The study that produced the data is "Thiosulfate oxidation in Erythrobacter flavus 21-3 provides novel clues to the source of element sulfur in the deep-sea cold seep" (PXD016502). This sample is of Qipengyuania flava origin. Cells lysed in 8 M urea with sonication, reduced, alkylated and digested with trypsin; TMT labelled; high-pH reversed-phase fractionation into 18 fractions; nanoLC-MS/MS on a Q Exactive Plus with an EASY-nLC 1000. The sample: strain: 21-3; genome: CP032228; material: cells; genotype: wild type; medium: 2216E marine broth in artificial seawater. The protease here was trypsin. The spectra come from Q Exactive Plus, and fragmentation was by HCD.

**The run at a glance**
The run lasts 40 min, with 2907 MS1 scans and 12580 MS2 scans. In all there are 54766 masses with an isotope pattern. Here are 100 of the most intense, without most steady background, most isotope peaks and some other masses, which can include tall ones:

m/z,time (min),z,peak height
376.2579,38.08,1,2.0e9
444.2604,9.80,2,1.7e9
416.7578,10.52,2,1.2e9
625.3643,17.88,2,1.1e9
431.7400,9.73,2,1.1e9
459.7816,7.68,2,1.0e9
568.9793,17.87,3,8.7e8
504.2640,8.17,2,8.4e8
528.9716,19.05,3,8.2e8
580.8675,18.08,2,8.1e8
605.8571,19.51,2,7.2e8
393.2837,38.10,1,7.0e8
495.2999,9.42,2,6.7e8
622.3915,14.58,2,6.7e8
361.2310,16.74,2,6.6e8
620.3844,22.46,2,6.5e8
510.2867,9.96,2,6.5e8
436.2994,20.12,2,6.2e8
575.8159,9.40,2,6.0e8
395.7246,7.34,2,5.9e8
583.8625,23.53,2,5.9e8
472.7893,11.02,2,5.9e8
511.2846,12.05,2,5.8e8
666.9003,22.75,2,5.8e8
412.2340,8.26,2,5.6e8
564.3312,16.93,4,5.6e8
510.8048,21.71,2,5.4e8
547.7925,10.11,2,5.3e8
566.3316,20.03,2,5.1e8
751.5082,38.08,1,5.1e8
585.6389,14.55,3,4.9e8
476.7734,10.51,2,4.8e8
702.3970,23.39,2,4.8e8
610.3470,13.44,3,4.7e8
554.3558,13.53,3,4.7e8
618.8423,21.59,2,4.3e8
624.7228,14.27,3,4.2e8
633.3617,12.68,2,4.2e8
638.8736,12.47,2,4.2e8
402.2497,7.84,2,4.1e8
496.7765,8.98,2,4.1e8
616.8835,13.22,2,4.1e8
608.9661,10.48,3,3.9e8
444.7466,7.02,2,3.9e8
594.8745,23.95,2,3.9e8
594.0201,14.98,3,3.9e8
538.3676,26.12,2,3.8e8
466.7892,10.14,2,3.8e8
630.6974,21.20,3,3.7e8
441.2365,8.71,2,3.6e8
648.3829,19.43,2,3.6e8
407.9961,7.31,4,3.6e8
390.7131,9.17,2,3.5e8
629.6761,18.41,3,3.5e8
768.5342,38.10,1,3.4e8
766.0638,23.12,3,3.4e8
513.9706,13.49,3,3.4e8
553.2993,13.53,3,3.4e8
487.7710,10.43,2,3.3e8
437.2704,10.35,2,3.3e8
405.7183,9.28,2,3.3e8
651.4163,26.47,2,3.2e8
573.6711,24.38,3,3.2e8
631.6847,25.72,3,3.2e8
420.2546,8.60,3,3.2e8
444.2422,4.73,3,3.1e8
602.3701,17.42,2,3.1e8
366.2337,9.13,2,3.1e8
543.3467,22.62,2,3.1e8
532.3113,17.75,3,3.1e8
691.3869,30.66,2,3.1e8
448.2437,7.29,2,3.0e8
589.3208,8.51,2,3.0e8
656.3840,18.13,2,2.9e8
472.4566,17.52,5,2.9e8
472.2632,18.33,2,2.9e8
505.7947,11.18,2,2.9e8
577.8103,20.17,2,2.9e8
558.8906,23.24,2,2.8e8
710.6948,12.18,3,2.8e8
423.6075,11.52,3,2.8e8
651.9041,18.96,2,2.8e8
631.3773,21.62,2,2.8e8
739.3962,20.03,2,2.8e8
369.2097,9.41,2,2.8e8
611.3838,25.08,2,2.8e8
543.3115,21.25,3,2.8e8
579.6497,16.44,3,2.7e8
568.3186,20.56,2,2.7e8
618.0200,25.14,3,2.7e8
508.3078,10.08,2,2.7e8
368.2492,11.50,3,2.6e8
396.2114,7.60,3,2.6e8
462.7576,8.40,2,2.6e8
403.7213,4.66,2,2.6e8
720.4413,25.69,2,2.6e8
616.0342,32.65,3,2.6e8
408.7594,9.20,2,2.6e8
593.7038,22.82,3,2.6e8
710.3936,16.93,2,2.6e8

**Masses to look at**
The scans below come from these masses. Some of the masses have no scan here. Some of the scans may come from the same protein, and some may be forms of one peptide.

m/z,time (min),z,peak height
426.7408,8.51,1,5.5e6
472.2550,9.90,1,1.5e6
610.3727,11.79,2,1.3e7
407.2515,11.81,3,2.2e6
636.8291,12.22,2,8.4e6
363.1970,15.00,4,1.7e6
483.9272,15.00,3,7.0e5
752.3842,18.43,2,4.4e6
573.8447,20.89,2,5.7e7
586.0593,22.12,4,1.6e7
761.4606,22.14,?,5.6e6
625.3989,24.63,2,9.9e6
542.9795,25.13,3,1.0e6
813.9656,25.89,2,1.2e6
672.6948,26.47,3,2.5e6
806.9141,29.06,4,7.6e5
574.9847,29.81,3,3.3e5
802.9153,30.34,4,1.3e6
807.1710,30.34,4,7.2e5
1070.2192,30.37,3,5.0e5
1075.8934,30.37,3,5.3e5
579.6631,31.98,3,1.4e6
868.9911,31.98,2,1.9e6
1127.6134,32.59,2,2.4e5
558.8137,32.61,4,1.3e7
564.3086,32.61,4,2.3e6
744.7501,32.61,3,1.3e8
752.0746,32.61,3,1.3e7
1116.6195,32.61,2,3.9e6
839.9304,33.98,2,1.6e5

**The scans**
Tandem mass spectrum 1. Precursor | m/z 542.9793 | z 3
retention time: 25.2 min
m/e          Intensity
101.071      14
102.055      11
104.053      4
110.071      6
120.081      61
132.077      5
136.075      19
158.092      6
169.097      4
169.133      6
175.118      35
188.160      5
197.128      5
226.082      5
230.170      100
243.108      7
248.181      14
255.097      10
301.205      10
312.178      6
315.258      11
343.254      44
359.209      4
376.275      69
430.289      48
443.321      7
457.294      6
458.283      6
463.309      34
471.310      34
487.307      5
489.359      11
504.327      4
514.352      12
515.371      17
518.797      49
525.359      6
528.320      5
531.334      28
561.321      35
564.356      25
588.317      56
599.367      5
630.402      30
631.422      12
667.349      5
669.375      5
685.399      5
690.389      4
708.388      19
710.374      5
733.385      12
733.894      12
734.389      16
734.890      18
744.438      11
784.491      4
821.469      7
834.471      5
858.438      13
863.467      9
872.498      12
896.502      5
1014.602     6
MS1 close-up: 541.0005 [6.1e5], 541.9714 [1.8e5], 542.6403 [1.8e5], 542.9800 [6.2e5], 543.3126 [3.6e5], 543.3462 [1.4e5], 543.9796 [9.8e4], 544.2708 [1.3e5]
Labelled peaks:
- y1 +K[+229.1629], 376.28
- y2 +S, 463.31
- y3 +T, 564.36
- b1 +[+229.1629]-I, 343.25
- b2 +W[+31.9898], 561.32
- b3 +F, 708.39
- b4 +L, 821.47
- b3-H2O, 690.39
- a1, 315.26
- imm Q, 101.07
- imm F, 120.08
- cleaved tag, 230.17
Likeliest peptide: [+229.1629]-IW[+31.9898]FLNQTSK[+229.1629]
Confidence in the match: fairly high
Protein: DNA starvation/stationary phase protection protein (D0Y83_06035, A0A222EYP0, Qipengyuania flava)

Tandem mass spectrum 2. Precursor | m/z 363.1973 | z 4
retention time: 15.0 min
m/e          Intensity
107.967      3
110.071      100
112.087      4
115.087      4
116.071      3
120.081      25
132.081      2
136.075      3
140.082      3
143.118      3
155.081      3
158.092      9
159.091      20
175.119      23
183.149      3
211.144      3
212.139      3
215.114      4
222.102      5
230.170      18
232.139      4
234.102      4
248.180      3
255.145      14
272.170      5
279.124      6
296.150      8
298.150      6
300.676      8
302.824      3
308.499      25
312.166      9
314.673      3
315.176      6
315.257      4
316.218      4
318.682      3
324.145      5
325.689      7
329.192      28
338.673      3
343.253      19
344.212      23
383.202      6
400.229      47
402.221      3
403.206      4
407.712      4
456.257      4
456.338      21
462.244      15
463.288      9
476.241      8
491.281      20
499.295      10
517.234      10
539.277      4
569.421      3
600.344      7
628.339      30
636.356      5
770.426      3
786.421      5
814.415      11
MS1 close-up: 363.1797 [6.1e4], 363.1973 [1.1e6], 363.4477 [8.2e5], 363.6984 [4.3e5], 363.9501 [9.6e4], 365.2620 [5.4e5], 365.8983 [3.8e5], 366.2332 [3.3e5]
Labelled peaks:
- y1 +R, 175.12
- y2 +P, 272.17
- y3 +G, 329.19
- y4 +A, 400.23
- y5 +V, 499.30
- y6 +H, 636.36
- y6++, 318.68
- b1 +[+229.1629]-N, 344.21
- b2 +F, 491.28
- b3 +H, 628.34
- b3++, 314.67
- b4 +W, 814.42
- b4++, 407.71
- b5++ +H, 476.24
- y1-NH3, 158.09
- y2-NH3, 255.15
- y3-NH3, 312.17
- y4-NH3, 383.20
- y7-NH3++, 403.21
- a1, 316.22
- a2, 463.29
- a3, 600.34
- a4, 786.42
- int(GP), 155.08
- int(HW-CO), 296.15
- int(HW), 324.15
- imm H, 110.07
- imm R-NH3, 112.09
- imm F, 120.08
- imm W, 159.09
- cleaved tag, 230.17
Likeliest peptide: [+229.1629]-NFHWHVAGPR
Confidence in the match: high
Protein: DNA starvation/stationary phase protection protein (D0Y83_06035, A0A222EYP0, Qipengyuania flava)

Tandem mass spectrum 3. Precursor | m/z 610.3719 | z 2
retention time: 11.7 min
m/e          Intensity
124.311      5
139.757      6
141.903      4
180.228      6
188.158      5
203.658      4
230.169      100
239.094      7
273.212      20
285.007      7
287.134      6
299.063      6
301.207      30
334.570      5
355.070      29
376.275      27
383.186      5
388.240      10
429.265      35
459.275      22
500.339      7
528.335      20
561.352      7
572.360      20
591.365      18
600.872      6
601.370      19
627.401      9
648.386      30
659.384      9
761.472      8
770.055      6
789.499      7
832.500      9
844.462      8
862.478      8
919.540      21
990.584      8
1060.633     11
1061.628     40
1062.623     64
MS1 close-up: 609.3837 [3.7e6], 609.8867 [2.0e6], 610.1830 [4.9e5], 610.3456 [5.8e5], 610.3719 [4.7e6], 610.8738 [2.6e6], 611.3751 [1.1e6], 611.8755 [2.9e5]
Labelled peaks:
- y1 +K[+229.1629], 376.28
- y3 +AN, 561.35
- y4 +S, 648.39
- y5 +I, 761.47
- y6 +A, 832.50
- y7 +S, 919.54
- b1 +[+229.1629]-A, 301.21
- b2 +S, 388.24
- b3 +A, 459.28
- b4 +I, 572.36
- b5 +S, 659.38
- b7 +AN, 844.46
- a1, 273.21
- p-H2O++, 601.37
- cleaved tag, 230.17
Likeliest peptide: [+229.1629]-ASAISANK[+229.1629]
Confidence in the match: high
Protein: Transcription termination/antitermination protein NusA (nusA, A0A5P6NGH8, Qipengyuania flava)

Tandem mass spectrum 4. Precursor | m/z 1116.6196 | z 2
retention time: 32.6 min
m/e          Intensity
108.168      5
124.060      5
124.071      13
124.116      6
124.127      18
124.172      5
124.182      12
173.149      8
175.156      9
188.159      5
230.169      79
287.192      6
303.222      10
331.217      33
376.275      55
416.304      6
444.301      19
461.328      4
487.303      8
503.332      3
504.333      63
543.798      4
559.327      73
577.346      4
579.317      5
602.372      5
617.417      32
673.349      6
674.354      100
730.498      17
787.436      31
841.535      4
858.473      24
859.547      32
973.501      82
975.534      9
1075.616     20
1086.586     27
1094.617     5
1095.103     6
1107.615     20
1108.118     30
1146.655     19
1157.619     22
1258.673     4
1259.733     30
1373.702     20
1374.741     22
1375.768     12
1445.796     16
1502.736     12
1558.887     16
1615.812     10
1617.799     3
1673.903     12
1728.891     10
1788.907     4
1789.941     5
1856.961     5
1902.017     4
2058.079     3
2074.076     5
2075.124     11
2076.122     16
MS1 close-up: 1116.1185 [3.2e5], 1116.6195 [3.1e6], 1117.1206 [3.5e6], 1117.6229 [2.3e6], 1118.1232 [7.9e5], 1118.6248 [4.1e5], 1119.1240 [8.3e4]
Labelled peaks:
- y1 +K[+229.1629], 376.28
- y2 +Q, 504.33
- y3 +I, 617.42
- y4 +L, 730.50
- y5 +E, 859.55
- y7 +TD, 1075.62
- y8 +A, 1146.66
- y9 +L, 1259.73
- y11 +AD, 1445.80
- y12 +L, 1558.89
- y13 +D, 1673.90
- y15 +LD, 1902.02
- b1 +[+229.1629]-T, 331.22
- b2 +L, 444.30
- b3 +D, 559.33
- b4 +D, 674.35
- b5 +L, 787.44
- b6 +A, 858.47
- b7 +D, 973.50
- b8 +L, 1086.59
- b9 +A, 1157.62
- b10 +T, 1258.67
- b11 +D, 1373.70
- b12 +E, 1502.74
- b13 +L, 1615.81
- b14 +I, 1728.89
- b15 +Q, 1856.96
- y2-NH3, 487.30
- y5-H2O, 841.54
- a1, 303.22
- a2, 416.30
- p-H2O++, 1107.62
- p-NH3++, 1108.12
- cleaved tag, 230.17
Likeliest peptide: [+229.1629]-TLDDLADLATDELIQK[+229.1629]
Confidence in the match: high
Protein: Transcription termination/antitermination protein NusA (nusA, A0A5P6NGH8, Qipengyuania flava)

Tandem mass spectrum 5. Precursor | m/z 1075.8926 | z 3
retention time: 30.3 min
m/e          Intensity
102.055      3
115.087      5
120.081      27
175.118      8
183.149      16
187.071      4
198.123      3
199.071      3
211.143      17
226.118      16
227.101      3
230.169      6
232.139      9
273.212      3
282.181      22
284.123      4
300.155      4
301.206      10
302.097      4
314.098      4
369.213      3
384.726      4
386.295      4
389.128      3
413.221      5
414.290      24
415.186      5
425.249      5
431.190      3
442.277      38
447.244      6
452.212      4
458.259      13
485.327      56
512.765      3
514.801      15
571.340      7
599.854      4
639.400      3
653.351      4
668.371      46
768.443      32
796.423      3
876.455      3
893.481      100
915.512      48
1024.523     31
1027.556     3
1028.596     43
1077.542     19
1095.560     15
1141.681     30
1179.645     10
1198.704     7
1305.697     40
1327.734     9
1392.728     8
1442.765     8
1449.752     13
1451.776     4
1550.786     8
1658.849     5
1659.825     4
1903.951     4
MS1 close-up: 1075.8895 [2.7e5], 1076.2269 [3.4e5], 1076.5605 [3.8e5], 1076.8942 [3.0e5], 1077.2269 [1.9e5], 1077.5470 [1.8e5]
Labelled peaks:
- y1 +R, 175.12
- y2 +G, 232.14
- y4 +PL, 442.28
- y6 +PE, 668.37
- y7 +Q, 796.42
- y8 +P, 893.48
- y8++, 447.24
- y9 +M, 1024.52
- y9++, 512.77
- y10 +A, 1095.56
- b1 +[+229.1629]-A, 301.21
- b2 +I, 414.29
- b3 +A, 485.33
- b5 +PG, 639.40
- b6 +E, 768.44
- b7 +F, 915.51
- b8 +I, 1028.60
- b9 +L, 1141.68
- b10 +G, 1198.70
- b11 +E, 1327.73
- b12 +D, 1442.77
- b14 +SE, 1658.85
- b17 +TGS, 1903.95
- y4-NH3, 425.25
- y8-NH3, 876.46
- y10-H2O, 1077.54
- a1, 273.21
- a2, 386.30
- int(PL-CO), 183.15
- int(GE), 187.07
- int(PQ-CO), 198.12
- int(PL), 211.14
- int(PQ), 226.12
- int(PE), 227.10
- int(IAP), 282.18
- int(PGE), 284.12
- int(LGE), 300.16
- int(GED), 302.10
- int(GEDS), 389.13
- int(LAMP), 413.22
- int(PGEF), 431.19
- int(PQPE), 452.21
- imm E, 102.06
- imm F, 120.08
- cleaved tag, 230.17
Likeliest peptide: [+229.1629]-AIAPGEFILGEDSETGSP[+15.9949]LAMPQPEPLGR isolated at M+1
Confidence in the match: fairly high
Protein: Dyp-type peroxidase (D0Y83_00345, A0A5P6N7B4, Qipengyuania flava)

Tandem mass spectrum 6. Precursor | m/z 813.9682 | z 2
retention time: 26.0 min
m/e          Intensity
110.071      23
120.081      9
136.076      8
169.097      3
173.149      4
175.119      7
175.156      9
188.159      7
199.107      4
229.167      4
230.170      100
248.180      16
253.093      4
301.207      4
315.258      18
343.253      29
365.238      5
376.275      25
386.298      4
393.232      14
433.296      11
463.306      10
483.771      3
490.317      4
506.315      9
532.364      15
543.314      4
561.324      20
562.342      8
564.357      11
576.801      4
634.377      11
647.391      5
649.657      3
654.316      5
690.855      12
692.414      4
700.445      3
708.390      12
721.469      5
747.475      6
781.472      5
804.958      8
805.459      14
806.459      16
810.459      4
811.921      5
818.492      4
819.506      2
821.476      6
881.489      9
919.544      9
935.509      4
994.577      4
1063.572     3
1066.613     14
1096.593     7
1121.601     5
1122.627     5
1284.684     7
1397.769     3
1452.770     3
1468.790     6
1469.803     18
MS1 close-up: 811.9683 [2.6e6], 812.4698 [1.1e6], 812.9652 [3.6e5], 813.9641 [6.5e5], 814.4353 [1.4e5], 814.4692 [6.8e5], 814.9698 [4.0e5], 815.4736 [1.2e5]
The same neutral mass as scan 1, in a different charge state. The peaks in common include scan 1's b1, b2, b3, b4, y1, y2 and y3.
Labelled peaks:
- y1 +K[+229.1629], 376.28
- y2 +S, 463.31
- y3 +T, 564.36
- y4 +Q, 692.41
- y5 +N, 806.46
- y6 +L, 919.54
- y7 +F, 1066.61
- y8 +W[+31.9898], 1284.68
- b1 +[+229.1629]-I, 343.25
- b2 +W[+31.9898], 561.32
- b3 +F, 708.39
- b4 +L, 821.48
- b5 +N, 935.51
- b6 +Q, 1063.57
- b2-H2O, 543.31
- a1, 315.26
- p-H2O++, 804.96
- p-NH3++, 805.46
- imm F, 120.08
- cleaved tag, 230.17
Likeliest peptide: [+229.1629]-IW[+31.9898]FLNQTSK[+229.1629]
Confidence in the match: fairly high
Protein: DNA starvation/stationary phase protection protein (D0Y83_06035, A0A222EYP0, Qipengyuania flava)

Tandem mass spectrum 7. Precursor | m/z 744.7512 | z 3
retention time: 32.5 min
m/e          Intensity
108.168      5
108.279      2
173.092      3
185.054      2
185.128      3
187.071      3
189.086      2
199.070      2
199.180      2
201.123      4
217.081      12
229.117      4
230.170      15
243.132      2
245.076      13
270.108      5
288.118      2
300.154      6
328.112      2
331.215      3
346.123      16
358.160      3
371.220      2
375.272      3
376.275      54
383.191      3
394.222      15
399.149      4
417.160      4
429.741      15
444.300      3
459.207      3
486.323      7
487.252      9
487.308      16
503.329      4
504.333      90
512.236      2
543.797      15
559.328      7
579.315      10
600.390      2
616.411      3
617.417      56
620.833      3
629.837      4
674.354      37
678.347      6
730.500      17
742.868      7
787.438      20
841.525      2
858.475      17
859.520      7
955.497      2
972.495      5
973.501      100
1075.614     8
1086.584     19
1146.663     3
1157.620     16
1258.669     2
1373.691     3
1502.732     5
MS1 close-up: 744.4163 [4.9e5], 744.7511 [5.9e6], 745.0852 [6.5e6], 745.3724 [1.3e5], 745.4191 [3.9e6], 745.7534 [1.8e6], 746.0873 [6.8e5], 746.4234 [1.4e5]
The same neutral mass as scan 4, at another charge and at about the same time. The peaks in common include that scan's b11, b12, y1, y2, y3, y4, y7 and y8.
Labelled peaks:
- y1 +K[+229.1629], 376.28
- y2 +Q, 504.33
- y3 +I, 617.42
- y4 +L, 730.50
- y7 +TDE, 1075.61
- y8 +A, 1146.66
- b1 +[+229.1629]-T, 331.22
- b2 +L, 444.30
- b3 +D, 559.33
- b4 +D, 674.35
- b5 +L, 787.44
- b6 +A, 858.48
- b7 +D, 973.50
- b8 +L, 1086.58
- b9 +A, 1157.62
- b10 +T, 1258.67
- b11 +D, 1373.69
- b12 +E, 1502.73
- y2-H2O, 486.32
- y2-NH3, 487.31
- y3-NH3, 600.39
- y5-H2O, 841.53
- b7-H2O, 955.50
- int(AT), 173.09
- int(LA), 185.13
- int(AD), 187.07
- int(TD-CO), 189.09
- int(TD-H2O), 199.07
- int(LD-CO), 201.12
- int(TD), 217.08
- int(LD), 229.12
- int(EL), 243.13
- int(DE), 245.08
- int(ATD-H2O), 270.11
- int(ATD), 288.12
- int(DLA), 300.15
- int(TDE-H2O), 328.11
- int(TDE), 346.12
- int(DEL), 358.16
- int(ATDE), 417.16
- int(TDEL), 459.21
- cleaved tag, 230.17
Likeliest peptide: [+229.1629]-TLDDLADLATDELIQK[+229.1629]
Confidence in the match: high
Protein: Transcription termination/antitermination protein NusA (nusA, A0A5P6NGH8, Qipengyuania flava)

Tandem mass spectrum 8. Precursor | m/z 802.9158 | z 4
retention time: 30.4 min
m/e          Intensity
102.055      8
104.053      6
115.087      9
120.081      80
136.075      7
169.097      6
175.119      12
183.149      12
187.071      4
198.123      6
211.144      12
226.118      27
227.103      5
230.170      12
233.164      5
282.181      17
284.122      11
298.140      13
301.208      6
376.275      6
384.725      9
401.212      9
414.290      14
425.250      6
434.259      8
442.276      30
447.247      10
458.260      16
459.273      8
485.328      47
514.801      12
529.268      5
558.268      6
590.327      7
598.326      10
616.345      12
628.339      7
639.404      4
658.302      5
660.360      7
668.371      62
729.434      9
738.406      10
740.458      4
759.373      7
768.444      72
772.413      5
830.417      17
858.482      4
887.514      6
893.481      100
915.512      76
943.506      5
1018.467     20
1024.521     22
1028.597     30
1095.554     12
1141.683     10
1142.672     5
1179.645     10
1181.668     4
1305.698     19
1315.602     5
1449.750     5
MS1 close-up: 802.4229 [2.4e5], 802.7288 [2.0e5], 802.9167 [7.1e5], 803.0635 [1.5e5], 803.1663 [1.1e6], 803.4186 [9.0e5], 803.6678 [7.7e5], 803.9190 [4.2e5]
Labelled peaks:
- y1 +R, 175.12
- y4 +PLG, 442.28
- y6 +PE, 668.37
- y8 +PQ, 893.48
- y8++, 447.25
- y9 +M, 1024.52
- y10 +A, 1095.55
- y12 +PL, 1305.70
- y14 +GS, 1449.75
- b1 +[+229.1629]-A, 301.21
- b2 +I, 414.29
- b3 +A, 485.33
- b5 +PG, 639.40
- b6 +E, 768.44
- b7 +F, 915.51
- b8 +I, 1028.60
- b9 +L, 1141.68
- y4-NH3, 425.25
- a7, 887.51
- int(AP), 169.10
- int(PL-CO), 183.15
- int(GE), 187.07
- int(PQ-CO), 198.12
- int(PL), 211.14
- int(PQ), 226.12
- int(PE), 227.10
- int(IAP), 282.18
- int(PGE), 284.12
- imm E, 102.06
- imm M, 104.05
- imm F, 120.08
- cleaved tag, 230.17
Likeliest peptide: [+229.1629]-AIAPGEFILGEDSETGSPLAMPQPEPLGR
Confidence in the match: high
Protein: Dyp-type peroxidase (D0Y83_00345, A0A5P6N7B4, Qipengyuania flava)

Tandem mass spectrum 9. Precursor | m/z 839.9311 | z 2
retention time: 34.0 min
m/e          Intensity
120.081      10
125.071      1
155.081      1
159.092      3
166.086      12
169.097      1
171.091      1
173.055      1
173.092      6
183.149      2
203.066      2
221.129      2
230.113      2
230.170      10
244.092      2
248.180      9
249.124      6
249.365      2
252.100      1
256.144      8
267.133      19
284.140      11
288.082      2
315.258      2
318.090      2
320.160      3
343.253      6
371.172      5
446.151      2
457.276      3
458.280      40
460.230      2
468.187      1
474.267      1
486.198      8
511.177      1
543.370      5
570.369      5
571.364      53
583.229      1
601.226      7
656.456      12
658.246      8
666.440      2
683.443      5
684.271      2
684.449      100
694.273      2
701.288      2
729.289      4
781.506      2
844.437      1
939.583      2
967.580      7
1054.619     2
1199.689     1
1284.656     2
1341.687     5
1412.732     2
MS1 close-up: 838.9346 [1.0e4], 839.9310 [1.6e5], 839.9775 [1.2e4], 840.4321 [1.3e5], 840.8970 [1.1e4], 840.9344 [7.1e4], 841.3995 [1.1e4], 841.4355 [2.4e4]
Labelled peaks:
- y1 +F, 166.09
- y2 +T, 267.13
- b1 +[+229.1629]-I, 343.25
- b2 +D, 458.28
- b3 +I, 571.36
- b4 +I, 684.45
- b5 +P, 781.51
- b6 +W, 967.58
- b7 +S, 1054.62
- b9 +DD, 1284.66
- b10 +G, 1341.69
- b11 +A, 1412.73
- y2-H2O, 249.12
- y3-H2O, 320.16
- y7-H2O, 694.27
- b4-H2O, 666.44
- a1, 315.26
- a3, 543.37
- a4, 656.46
- a6, 939.58
- int(AT-H2O), 155.08
- int(DG), 173.06
- int(AT), 173.09
- int(SD), 203.07
- int(GAT), 230.11
- int(DGA), 244.09
- int(PW-CO), 256.14
- int(PW), 284.14
- int(DDG), 288.08
- int(SDD), 318.09
- int(PWS), 371.17
- int(PWSD), 486.20
- int(PWSDD), 601.23
- int(PWSDDG), 658.25
- imm F, 120.08
- imm W, 159.09
- cleaved tag, 230.17
Likeliest peptide: [+229.1629]-IDIIPWSDDGATF
Confidence in the match: high
Protein: Transcription termination/antitermination protein NusA (nusA, A0A5P6NGH8, Qipengyuania flava)

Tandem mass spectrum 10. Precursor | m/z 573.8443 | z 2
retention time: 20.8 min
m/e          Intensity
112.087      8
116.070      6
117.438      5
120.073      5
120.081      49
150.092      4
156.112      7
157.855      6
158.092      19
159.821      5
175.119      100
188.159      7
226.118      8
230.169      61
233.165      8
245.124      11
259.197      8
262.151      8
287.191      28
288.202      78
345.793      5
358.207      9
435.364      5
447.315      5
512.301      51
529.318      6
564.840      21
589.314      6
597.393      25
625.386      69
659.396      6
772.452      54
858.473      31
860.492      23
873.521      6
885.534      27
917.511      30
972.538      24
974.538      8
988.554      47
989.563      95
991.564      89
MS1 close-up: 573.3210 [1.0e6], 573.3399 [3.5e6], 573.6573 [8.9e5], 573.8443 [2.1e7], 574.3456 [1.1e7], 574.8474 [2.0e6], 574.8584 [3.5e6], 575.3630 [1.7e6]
Labelled peaks:
- y1 +R, 175.12
- y2 +S, 262.15
- y7, 860.49
- b1 +[+229.1629]-G, 287.19
- b3 +PQ, 512.30
- b4 +I, 625.39
- b5 +F, 772.45
- b6 +L, 885.53
- y1-NH3, 158.09
- y2-NH3, 245.12
- y3-NH3, 358.21
- a1, 259.20
- a4, 597.39
- p-H2O++, 564.84
- int(PQ), 226.12
- imm R-NH3, 112.09
- imm F, 120.08
- cleaved tag, 230.17
Likeliest peptide: [+229.1629]-GPQIFLSR
Confidence in the match: high
Protein: Transcription termination/antitermination protein NusA (nusA, A0A5P6NGH8, Qipengyuania flava)

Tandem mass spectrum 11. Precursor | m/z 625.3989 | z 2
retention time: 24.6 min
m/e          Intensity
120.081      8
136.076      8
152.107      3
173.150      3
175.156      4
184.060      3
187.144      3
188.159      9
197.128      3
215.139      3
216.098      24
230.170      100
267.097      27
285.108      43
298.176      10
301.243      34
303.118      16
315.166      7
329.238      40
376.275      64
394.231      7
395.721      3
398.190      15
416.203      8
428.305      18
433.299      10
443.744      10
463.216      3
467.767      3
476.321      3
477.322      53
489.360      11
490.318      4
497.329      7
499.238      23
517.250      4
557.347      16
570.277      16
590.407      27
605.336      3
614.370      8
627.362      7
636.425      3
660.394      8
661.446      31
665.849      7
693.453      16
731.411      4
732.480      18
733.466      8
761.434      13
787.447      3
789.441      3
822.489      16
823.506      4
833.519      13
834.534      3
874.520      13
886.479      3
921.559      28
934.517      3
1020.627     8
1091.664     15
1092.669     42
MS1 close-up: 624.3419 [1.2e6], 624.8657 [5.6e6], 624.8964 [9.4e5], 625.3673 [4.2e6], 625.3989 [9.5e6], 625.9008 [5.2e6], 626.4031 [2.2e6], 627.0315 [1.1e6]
Labelled peaks:
- y1 +K[+229.1629], 376.28
- y2 +L, 489.36
- y3 +F, 636.43
- y4 +G, 693.45
- y5 +E, 822.49
- y6 +V, 921.56
- b1 +[+229.1629]-V, 329.24
- b2 +V, 428.31
- b3 +E, 557.35
- b4 +G, 614.37
- b5 +F, 761.43
- b6 +L, 874.52
- a1, 301.24
- imm F, 120.08
- cleaved tag, 230.17
Likeliest peptide: [+229.1629]-VVEGFLK[+229.1629]
Confidence in the match: high
Protein: Homoserine O-acetyltransferase (metXA, A0A5P6N9S2, Qipengyuania flava)

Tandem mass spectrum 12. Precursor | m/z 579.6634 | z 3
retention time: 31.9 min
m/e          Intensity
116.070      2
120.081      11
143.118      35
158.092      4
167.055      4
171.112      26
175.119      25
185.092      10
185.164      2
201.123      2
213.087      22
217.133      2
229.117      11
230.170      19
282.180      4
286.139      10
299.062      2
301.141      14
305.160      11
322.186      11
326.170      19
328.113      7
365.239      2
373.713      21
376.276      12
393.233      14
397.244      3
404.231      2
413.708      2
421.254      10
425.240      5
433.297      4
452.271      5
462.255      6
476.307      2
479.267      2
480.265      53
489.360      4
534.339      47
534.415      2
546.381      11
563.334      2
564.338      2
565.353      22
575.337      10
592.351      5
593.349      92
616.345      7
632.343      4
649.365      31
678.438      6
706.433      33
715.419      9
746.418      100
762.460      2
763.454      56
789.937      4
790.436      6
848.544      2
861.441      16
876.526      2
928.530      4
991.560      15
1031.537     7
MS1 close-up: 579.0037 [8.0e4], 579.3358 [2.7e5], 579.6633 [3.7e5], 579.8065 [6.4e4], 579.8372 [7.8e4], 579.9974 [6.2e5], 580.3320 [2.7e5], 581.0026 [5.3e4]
Labelled peaks:
- y1 +R, 175.12
- y2 +F, 322.19
- y3 +V, 421.25
- y4 +L, 534.34
- y5 +D, 649.37
- y6 +P, 746.42
- y6++, 373.71
- y7 +D, 861.44
- b1 +[+229.1629]-Y, 393.23
- b2 +S, 480.27
- b3 +L, 593.35
- b4 +I, 706.43
- b5 +G, 763.45
- b7 +LD, 991.56
- y1-NH3, 158.09
- y2-NH3, 305.16
- y3-NH3, 404.23
- y5-NH3, 632.34
- b2-H2O, 462.26
- b3-H2O, 575.34
- a1, 365.24
- a2, 452.27
- a3, 565.35
- a4, 678.44
- int(IG-CO), 143.12
- int(IG), 171.11
- int(DP-CO), 185.09
- int(SL), 201.12
- int(DP), 213.09
- int(LD), 229.12
- int(GLD), 286.14
- int(LDP), 326.17
- int(DPD), 328.11
- int(PDLV), 425.24
- imm F, 120.08
- cleaved tag, 230.17
Likeliest peptide: [+229.1629]-YSLIGLDPDLVFR
Confidence in the match: high
Protein: Anthranilate synthase component 1 (trpE, A0A5P6NCW3, Qipengyuania flava)

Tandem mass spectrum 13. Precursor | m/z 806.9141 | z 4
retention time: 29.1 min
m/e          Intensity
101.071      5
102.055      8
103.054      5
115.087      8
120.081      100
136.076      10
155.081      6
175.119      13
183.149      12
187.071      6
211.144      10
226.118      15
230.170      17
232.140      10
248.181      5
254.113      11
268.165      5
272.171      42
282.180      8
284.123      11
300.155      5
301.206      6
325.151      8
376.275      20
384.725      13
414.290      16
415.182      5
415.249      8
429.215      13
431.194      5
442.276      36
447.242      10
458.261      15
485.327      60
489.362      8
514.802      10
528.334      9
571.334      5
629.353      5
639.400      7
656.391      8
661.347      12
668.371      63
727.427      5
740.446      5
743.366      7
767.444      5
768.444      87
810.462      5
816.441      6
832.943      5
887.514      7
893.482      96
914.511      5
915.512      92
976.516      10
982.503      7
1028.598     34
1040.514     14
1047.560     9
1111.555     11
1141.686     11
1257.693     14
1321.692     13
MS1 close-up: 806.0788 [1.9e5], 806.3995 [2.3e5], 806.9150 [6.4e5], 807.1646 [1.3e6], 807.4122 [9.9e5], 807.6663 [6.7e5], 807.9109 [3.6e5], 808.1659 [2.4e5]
Against scan 8, the neutral mass is about 15.99 Da heavier. Recurring here: scan 8's b7, b8, b9, y1, y4, y6, y8 and y8++. Moved by the same mass: that scan's y9 to 1040.51, y10 to 1111.56, y12 to 1321.69.
Labelled peaks:
- y1 +R, 175.12
- y2 +G, 232.14
- y4 +PL, 442.28
- y6 +PE, 668.37
- y8 +PQ, 893.48
- y8++, 447.24
- y9 +M[+15.9949], 1040.51
- y10 +A, 1111.56
- y12 +PL, 1321.69
- y12++, 661.35
- b1 +[+229.1629]-A, 301.21
- b2 +I, 414.29
- b3 +A, 485.33
- b5 +PG, 639.40
- b6 +E, 768.44
- b7 +F, 915.51
- b8 +I, 1028.60
- b9 +L, 1141.69
- y9-CH4SO, 976.52
- y10-CH4SO, 1047.56
- y12-CH4SO, 1257.69
- y12-CH4SO++, 629.35
- a6, 740.45
- a7, 887.51
- int(PG), 155.08
- int(PL-CO), 183.15
- int(GE), 187.07
- int(PL), 211.14
- int(PQ), 226.12
- int(PLG), 268.17
- int(IAP), 282.18
- int(PGE), 284.12
- int(LGE), 300.16
- int(LGED), 415.18
- int(PLAM[+15.9949]), 429.22
- int(PGEF), 431.19
- imm Q, 101.07
- imm E, 102.06
- imm F, 120.08
- cleaved tag, 230.17
Likeliest peptide: [+229.1629]-AIAPGEFILGEDSETGSPLAM[+15.9949]PQPEPLGR
Confidence in the match: high
Protein: Dyp-type peroxidase (D0Y83_00345, A0A5P6N7B4, Qipengyuania flava)

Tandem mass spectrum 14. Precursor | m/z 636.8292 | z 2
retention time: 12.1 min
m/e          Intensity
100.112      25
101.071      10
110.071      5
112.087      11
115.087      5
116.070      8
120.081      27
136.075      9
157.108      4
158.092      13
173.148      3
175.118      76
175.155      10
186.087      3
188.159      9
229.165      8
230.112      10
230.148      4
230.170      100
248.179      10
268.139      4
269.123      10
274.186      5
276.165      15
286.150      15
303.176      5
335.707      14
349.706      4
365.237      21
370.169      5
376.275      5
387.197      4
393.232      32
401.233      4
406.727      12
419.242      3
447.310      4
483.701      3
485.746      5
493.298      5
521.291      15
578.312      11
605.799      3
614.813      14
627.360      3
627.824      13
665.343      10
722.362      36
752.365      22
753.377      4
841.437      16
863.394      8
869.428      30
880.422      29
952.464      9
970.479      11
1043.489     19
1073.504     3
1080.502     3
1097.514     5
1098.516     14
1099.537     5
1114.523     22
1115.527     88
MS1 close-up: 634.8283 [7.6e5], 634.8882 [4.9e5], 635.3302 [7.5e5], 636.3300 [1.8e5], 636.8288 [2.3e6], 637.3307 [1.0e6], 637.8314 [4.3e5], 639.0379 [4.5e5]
Labelled peaks:
- y1 +R, 175.12
- y2 +Q, 303.18
- y7, 752.37
- y8 +Q, 880.42
- b1 +[+229.1629]-Y, 393.23
- b2 +Q, 521.29
- b3 +G, 578.31
- b4 +S, 665.34
- b5 +G, 722.36
- b6 +F, 869.43
- b7 +T, 970.48
- y1-H2O, 157.11
- y1-NH3, 158.09
- y2-NH3, 286.15
- y3-NH3, 387.20
- y8-NH3, 863.39
- b7-H2O, 952.46
- a1, 365.24
- a2, 493.30
- a6, 841.44
- p-H2O++, 627.82
- int(QG), 186.09
- int(TQ), 230.11
- imm Q, 101.07
- imm R-NH3, 112.09
- imm F, 120.08
- imm Y, 136.08
- cleaved tag, 230.17
Likeliest peptide: [+229.1629]-YQGSGFTQR
Confidence in the match: high
Protein: Homoserine O-acetyltransferase (metXA, A0A5P6N9S2, Qipengyuania flava)

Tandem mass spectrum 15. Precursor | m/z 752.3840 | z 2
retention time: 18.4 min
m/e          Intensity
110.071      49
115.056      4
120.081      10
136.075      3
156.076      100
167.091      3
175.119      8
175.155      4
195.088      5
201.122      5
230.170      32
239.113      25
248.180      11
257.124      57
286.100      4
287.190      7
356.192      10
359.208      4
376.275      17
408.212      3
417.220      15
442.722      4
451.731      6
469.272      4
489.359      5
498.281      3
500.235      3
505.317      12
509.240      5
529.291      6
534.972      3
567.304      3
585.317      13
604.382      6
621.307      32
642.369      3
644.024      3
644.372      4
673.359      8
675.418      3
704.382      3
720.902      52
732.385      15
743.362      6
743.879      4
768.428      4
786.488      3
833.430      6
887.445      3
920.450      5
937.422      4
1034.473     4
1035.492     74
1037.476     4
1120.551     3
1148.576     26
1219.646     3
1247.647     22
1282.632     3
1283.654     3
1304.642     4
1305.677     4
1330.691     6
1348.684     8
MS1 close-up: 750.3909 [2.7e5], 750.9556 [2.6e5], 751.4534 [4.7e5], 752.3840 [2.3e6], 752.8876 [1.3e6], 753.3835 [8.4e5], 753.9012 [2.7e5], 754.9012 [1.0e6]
Labelled peaks: -
Likeliest peptide: unassigned

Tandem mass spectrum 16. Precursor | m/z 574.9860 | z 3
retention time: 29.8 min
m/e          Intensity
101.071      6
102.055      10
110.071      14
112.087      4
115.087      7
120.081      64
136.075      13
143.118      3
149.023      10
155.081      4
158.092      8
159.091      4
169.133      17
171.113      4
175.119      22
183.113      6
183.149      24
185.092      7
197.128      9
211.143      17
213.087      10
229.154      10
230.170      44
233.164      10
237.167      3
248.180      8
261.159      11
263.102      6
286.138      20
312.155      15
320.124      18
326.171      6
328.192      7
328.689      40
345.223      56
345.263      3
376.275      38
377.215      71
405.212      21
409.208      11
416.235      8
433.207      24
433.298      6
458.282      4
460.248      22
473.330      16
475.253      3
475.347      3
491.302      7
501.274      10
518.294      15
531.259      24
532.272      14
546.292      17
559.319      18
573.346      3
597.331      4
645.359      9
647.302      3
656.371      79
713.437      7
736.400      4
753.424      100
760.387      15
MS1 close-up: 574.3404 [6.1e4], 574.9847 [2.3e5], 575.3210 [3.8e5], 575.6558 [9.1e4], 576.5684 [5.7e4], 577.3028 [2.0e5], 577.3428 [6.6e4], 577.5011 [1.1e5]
Labelled peaks:
- y1 +R, 175.12
- y3 +LG, 345.22
- y4 +D, 460.25
- y5 +V, 559.32
- y6 +P, 656.37
- y6++, 328.69
- y7 +P, 753.42
- y7++, 377.22
- b2 +IG, 171.11
- b3 +D, 286.14
- b4 +F, 433.21
- b5 +I, 546.29
- b6 +V, 645.36
- b7 +D, 760.39
- y1-NH3, 158.09
- y7-NH3, 736.40
- a2, 143.12
- a4, 405.21
- a5, 518.29
- int(PV-CO), 169.13
- int(PL-CO), 183.15
- int(DP-CO), 185.09
- int(PV), 197.13
- int(PL), 211.14
- int(DP), 213.09
- int(FI-CO), 233.16
- int(FI), 261.16
- int(DF), 263.10
- int(VDP), 312.16
- int(GDF), 320.12
- int(DPL), 326.17
- int(PPVD), 409.21
- int(DFIV), 475.25
- imm R-NH3, 112.09
- imm F, 120.08
Likeliest peptide: IGDFIVDPLPPVDLGR
Confidence in the match: high
Protein: Transcription termination/antitermination protein NusA (nusA, A0A5P6NGH8, Qipengyuania flava)

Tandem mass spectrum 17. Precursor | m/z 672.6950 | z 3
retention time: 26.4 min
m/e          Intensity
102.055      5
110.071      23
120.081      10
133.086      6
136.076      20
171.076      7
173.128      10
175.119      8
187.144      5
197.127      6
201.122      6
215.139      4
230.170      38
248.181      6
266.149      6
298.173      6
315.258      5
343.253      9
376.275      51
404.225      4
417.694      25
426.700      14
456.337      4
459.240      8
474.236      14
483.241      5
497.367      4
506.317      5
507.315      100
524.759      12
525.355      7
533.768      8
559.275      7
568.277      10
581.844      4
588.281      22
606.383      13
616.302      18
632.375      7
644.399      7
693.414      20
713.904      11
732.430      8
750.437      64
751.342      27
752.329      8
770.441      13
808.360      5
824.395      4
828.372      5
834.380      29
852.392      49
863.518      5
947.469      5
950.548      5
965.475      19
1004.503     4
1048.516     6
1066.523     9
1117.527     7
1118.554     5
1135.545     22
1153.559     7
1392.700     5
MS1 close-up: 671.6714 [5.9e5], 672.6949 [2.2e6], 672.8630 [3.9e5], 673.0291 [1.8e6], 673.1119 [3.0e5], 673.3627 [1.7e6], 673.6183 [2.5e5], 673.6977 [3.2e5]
Labelled peaks:
- y1 +K[+229.1629], 376.28
- y2 +M, 507.32
- y3 +V, 606.38
- y4 +S, 693.41
- y5 +G, 750.44
- y6 +I, 863.52
- y7 +S, 950.55
- b2 +[+229.1629]-ND, 459.24
- b3 +E, 588.28
- b4 +Y, 751.34
- b5 +T, 852.39
- b6 +L, 965.48
- b7 +T, 1066.52
- b8 +S, 1153.56
- y5-H2O, 732.43
- b5-H2O, 834.38
- b6-H2O, 947.47
- b7-H2O, 1048.52
- b8-H2O, 1135.55
- a5, 824.40
- int(SI-CO), 173.13
- int(TL-CO), 187.14
- int(TL-H2O), 197.13
- int(SI), 201.12
- int(TL), 215.14
- imm E, 102.06
- imm Y, 136.08
- cleaved tag, 230.17
Likeliest peptide: [+229.1629]-NDEYTLTSIGSVMK[+229.1629]
Confidence in the match: high
Protein: DNA starvation/stationary phase protection protein (D0Y83_06035, A0A222EYP0, Qipengyuania flava)

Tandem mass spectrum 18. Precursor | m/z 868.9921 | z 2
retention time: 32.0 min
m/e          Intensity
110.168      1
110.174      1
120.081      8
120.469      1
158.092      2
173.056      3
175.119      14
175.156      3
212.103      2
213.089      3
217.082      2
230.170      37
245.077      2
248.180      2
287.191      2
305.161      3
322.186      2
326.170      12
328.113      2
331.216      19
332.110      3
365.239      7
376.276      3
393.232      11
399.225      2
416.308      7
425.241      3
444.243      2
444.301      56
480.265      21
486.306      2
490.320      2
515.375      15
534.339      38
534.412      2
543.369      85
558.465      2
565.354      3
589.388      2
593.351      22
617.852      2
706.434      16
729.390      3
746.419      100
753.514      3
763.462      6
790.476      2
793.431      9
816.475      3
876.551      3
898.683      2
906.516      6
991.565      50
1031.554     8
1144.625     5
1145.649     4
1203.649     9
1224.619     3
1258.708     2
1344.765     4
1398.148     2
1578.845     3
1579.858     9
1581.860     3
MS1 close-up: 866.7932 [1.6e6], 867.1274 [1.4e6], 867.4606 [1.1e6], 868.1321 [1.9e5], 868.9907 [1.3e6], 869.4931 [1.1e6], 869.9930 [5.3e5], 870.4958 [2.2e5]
The same neutral mass as scan 12, at another charge and at about the same time. Shared peaks include that scan's b3, b4, b5, b7, y1, y2, y4 and y6.
Labelled peaks:
- y1 +R, 175.12
- y2 +F, 322.19
- y4 +LV, 534.34
- y6 +PD, 746.42
- y9 +GLD, 1031.55
- y10 +I, 1144.63
- y12 +SL, 1344.77
- b1 +[+229.1629]-Y, 393.23
- b2 +S, 480.27
- b3 +L, 593.35
- b4 +I, 706.43
- b5 +G, 763.46
- b6 +L, 876.55
- b7 +D, 991.57
- b9 +PD, 1203.65
- y1-NH3, 158.09
- y2-NH3, 305.16
- y6-NH3, 729.39
- a1, 365.24
- a3, 565.35
- int(DP), 213.09
- int(LDP), 326.17
- int(DPD), 328.11
- int(IGLD), 399.23
- int(PDLV), 425.24
- imm F, 120.08
- cleaved tag, 230.17
Likeliest peptide: [+229.1629]-YSLIGLDPDLVFR
Confidence in the match: high
Protein: Anthranilate synthase component 1 (trpE, A0A5P6NCW3, Qipengyuania flava)

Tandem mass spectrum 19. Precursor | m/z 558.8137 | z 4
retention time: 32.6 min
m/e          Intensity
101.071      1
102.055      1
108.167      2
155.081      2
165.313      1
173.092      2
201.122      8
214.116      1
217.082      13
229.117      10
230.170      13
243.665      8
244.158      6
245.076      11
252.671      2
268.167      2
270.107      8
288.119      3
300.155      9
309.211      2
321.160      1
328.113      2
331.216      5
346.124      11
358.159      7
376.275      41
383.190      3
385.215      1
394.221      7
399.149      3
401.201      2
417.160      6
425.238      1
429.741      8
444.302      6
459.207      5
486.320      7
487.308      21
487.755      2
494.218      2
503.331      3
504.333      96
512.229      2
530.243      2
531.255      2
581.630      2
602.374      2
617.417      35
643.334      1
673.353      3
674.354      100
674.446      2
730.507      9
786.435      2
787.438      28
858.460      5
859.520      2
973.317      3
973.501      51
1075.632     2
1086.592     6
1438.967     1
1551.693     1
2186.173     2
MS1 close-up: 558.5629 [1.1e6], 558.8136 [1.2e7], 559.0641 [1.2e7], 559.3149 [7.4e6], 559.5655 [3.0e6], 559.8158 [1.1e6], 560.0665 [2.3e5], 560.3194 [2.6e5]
The same neutral mass as scan 4, in a different charge state and at about the same time. Shared peaks include that scan's b4, b5, b7, b8, y1, y2, y3 and y4.
Labelled peaks:
- y1 +K[+229.1629], 376.28
- y2 +Q, 504.33
- y2++, 252.67
- y3 +I, 617.42
- y3++, 309.21
- y4 +L, 730.51
- b1 +[+229.1629]-T, 331.22
- b2 +L, 444.30
- b4 +DD, 674.35
- b5 +L, 787.44
- b7 +AD, 973.50
- b8 +L, 1086.59
- y2-H2O, 486.32
- y2-NH3, 487.31
- y2-NH3++, 244.16
- int(AT-H2O), 155.08
- int(AT), 173.09
- int(LD-CO), 201.12
- int(TD), 217.08
- int(LD), 229.12
- int(DE), 245.08
- int(ATD-H2O), 270.11
- int(ATD), 288.12
- int(DLA), 300.16
- int(TDE-H2O), 328.11
- int(TDE), 346.12
- int(DEL), 358.16
- int(DLAT), 401.20
- int(ATDE), 417.16
- int(TDEL), 459.21
- imm Q, 101.07
- imm E, 102.06
- cleaved tag, 230.17
Likeliest peptide: [+229.1629]-TLDDLADLATDELIQK[+229.1629]
Confidence in the match: high
Protein: Transcription termination/antitermination protein NusA (nusA, A0A5P6NGH8, Qipengyuania flava)

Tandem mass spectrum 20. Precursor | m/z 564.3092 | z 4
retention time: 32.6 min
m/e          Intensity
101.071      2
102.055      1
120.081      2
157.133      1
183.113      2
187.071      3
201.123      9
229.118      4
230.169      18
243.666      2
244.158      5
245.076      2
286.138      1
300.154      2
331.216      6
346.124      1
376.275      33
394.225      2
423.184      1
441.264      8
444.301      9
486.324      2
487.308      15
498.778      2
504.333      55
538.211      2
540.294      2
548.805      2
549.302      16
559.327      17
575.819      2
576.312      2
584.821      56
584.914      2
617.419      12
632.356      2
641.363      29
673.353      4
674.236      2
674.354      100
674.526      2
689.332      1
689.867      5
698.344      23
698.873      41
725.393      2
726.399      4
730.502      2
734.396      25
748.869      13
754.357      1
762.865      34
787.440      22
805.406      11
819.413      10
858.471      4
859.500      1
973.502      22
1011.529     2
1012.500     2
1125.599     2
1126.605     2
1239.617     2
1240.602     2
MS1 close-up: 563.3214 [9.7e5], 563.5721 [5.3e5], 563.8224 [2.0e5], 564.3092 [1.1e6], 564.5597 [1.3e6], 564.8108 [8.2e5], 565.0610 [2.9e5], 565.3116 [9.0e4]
Against scan 7, this peptide measures about 21.98 Da heavier. The peaks in common include that scan's b4, b5, b6, b7, y1, y2, y3 and y4.
Labelled peaks:
- y1 +K[+229.1629], 376.28
- y2 +Q, 504.33
- y3 +I, 617.42
- y4 +L, 730.50
- y6++ +D[+21.9819]E, 498.78
- y7++ +T, 549.30
- y8++ +A, 584.82
- y9++ +L, 641.36
- y10++ +D, 698.87
- y11++ +A, 734.40
- b1 +[+229.1629]-T, 331.22
- b2 +L, 444.30
- b3 +D, 559.33
- b4 +D, 674.35
- b5 +L, 787.44
- b6 +A, 858.47
- b7 +D, 973.50
- y2-H2O, 486.32
- y2-NH3, 487.31
- y2-NH3++, 244.16
- y7-H2O++, 540.29
- y8-H2O++, 575.82
- y8-NH3++, 576.31
- y9-H2O++, 632.36
- y10-H2O++, 689.87
- y11-H2O++, 725.39
- int(AD), 187.07
- int(LD-CO), 201.12
- int(LD), 229.12
- int(DLA), 300.15
- int(LATD[+21.9819]), 423.18
- imm Q, 101.07
- imm E, 102.06
- cleaved tag, 230.17
Likeliest peptide: [+229.1629]-TLDDLADLATDELIQK[+229.1629] and a sodium ion in place of a proton (+21.982 Da), position not fixed by the fragments
Confidence in the match: fairly high
Protein: Transcription termination/antitermination protein NusA (nusA, A0A5P6NGH8, Qipengyuania flava)

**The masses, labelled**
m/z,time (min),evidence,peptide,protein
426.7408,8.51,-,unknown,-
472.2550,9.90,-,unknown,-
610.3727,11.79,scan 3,[+229.1629]-ASAISANK[+229.1629],nusA
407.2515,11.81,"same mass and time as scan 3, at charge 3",[+229.1629]-ASAISANK[+229.1629],nusA
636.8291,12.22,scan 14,[+229.1629]-YQGSGFTQR,metXA
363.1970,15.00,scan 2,[+229.1629]-NFHWHVAGPR,DNA starvation/stationary phase protection protein (A0A222EYP0)
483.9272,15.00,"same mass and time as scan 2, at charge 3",[+229.1629]-NFHWHVAGPR,DNA starvation/stationary phase protection protein (A0A222EYP0)
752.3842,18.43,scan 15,unknown,-
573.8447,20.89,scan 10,[+229.1629]-GPQIFLSR,nusA
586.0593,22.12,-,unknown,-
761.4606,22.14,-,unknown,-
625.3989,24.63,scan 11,[+229.1629]-VVEGFLK[+229.1629],metXA
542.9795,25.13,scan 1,[+229.1629]-IW[+31.9898]FLNQTSK[+229.1629],DNA starvation/stationary phase protection protein (A0A222EYP0)
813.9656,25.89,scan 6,[+229.1629]-IW[+31.9898]FLNQTSK[+229.1629],DNA starvation/stationary phase protection protein (A0A222EYP0)
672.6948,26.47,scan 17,[+229.1629]-NDEYTLTSIGSVMK[+229.1629],DNA starvation/stationary phase protection protein (A0A222EYP0)
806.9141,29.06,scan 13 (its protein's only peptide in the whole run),[+229.1629]-AIAPGEFILGEDSETGSPLAM[+15.9949]PQPEPLGR,Dyp-type peroxidase (A0A5P6N7B4) (rests on one peptide)
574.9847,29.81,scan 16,IGDFIVDPLPPVDLGR,nusA
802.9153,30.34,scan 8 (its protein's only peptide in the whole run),[+229.1629]-AIAPGEFILGEDSETGSPLAMPQPEPLGR,Dyp-type peroxidase (A0A5P6N7B4) (rests on one peptide)
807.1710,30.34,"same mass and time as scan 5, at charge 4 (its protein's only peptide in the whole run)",[+229.1629]-AIAPGEFILGEDSETGSP[+15.9949]LAMPQPEPLGR isolated at M+1,Dyp-type peroxidase (A0A5P6N7B4) (rests on one peptide)
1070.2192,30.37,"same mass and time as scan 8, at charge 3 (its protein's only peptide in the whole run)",[+229.1629]-AIAPGEFILGEDSETGSPLAMPQPEPLGR,Dyp-type peroxidase (A0A5P6N7B4) (rests on one peptide)
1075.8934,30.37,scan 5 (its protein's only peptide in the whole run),[+229.1629]-AIAPGEFILGEDSETGSP[+15.9949]LAMPQPEPLGR isolated at M+1,Dyp-type peroxidase (A0A5P6N7B4) (rests on one peptide)
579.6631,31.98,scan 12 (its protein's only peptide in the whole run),[+229.1629]-YSLIGLDPDLVFR,trpE (rests on one peptide)
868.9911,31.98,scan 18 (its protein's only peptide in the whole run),[+229.1629]-YSLIGLDPDLVFR,trpE (rests on one peptide)
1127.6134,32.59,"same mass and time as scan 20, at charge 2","[+229.1629]-TLDDLADLATDELIQK[+229.1629] plus a sodium ion in place of a proton (+21.982 Da), site not determined",nusA
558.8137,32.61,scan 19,[+229.1629]-TLDDLADLATDELIQK[+229.1629],nusA
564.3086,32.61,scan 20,[+229.1629]-TLDDLADLATDELIQK[+229.1629] with a sodium ion in place of a proton (+21.982 Da) (unlocalised),nusA
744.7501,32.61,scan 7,[+229.1629]-TLDDLADLATDELIQK[+229.1629],nusA
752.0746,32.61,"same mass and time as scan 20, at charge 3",[+229.1629]-TLDDLADLATDELIQK[+229.1629] with a sodium ion in place of a proton (+21.982 Da); the site is not settled,nusA
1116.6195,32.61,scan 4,[+229.1629]-TLDDLADLATDELIQK[+229.1629],nusA
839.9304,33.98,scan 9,[+229.1629]-IDIIPWSDDGATF,nusA

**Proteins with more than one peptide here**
- Scans 1, 2, 6 and 17: 3 peptides of DNA starvation/stationary phase protection protein (D0Y83_06035, A0A222EYP0, Qipengyuania flava). These scans cover residues 32-41, 70-83 and 145-153 of its 153 residues.
- Scans 3, 4, 7, 9, 10, 16, 19 and 20: 5 peptides of Transcription termination/antitermination protein NusA (nusA, A0A5P6NGH8, Qipengyuania flava). These scans cover residues 2-9, 96-111, 198-205, 277-289 and 461-476 of its 553 residues.
- Scans 11 and 14: 2 peptides of Homoserine O-acetyltransferase (metXA, A0A5P6N9S2, Qipengyuania flava). These scans cover residues 257-265 and 356-362 of its 362 residues.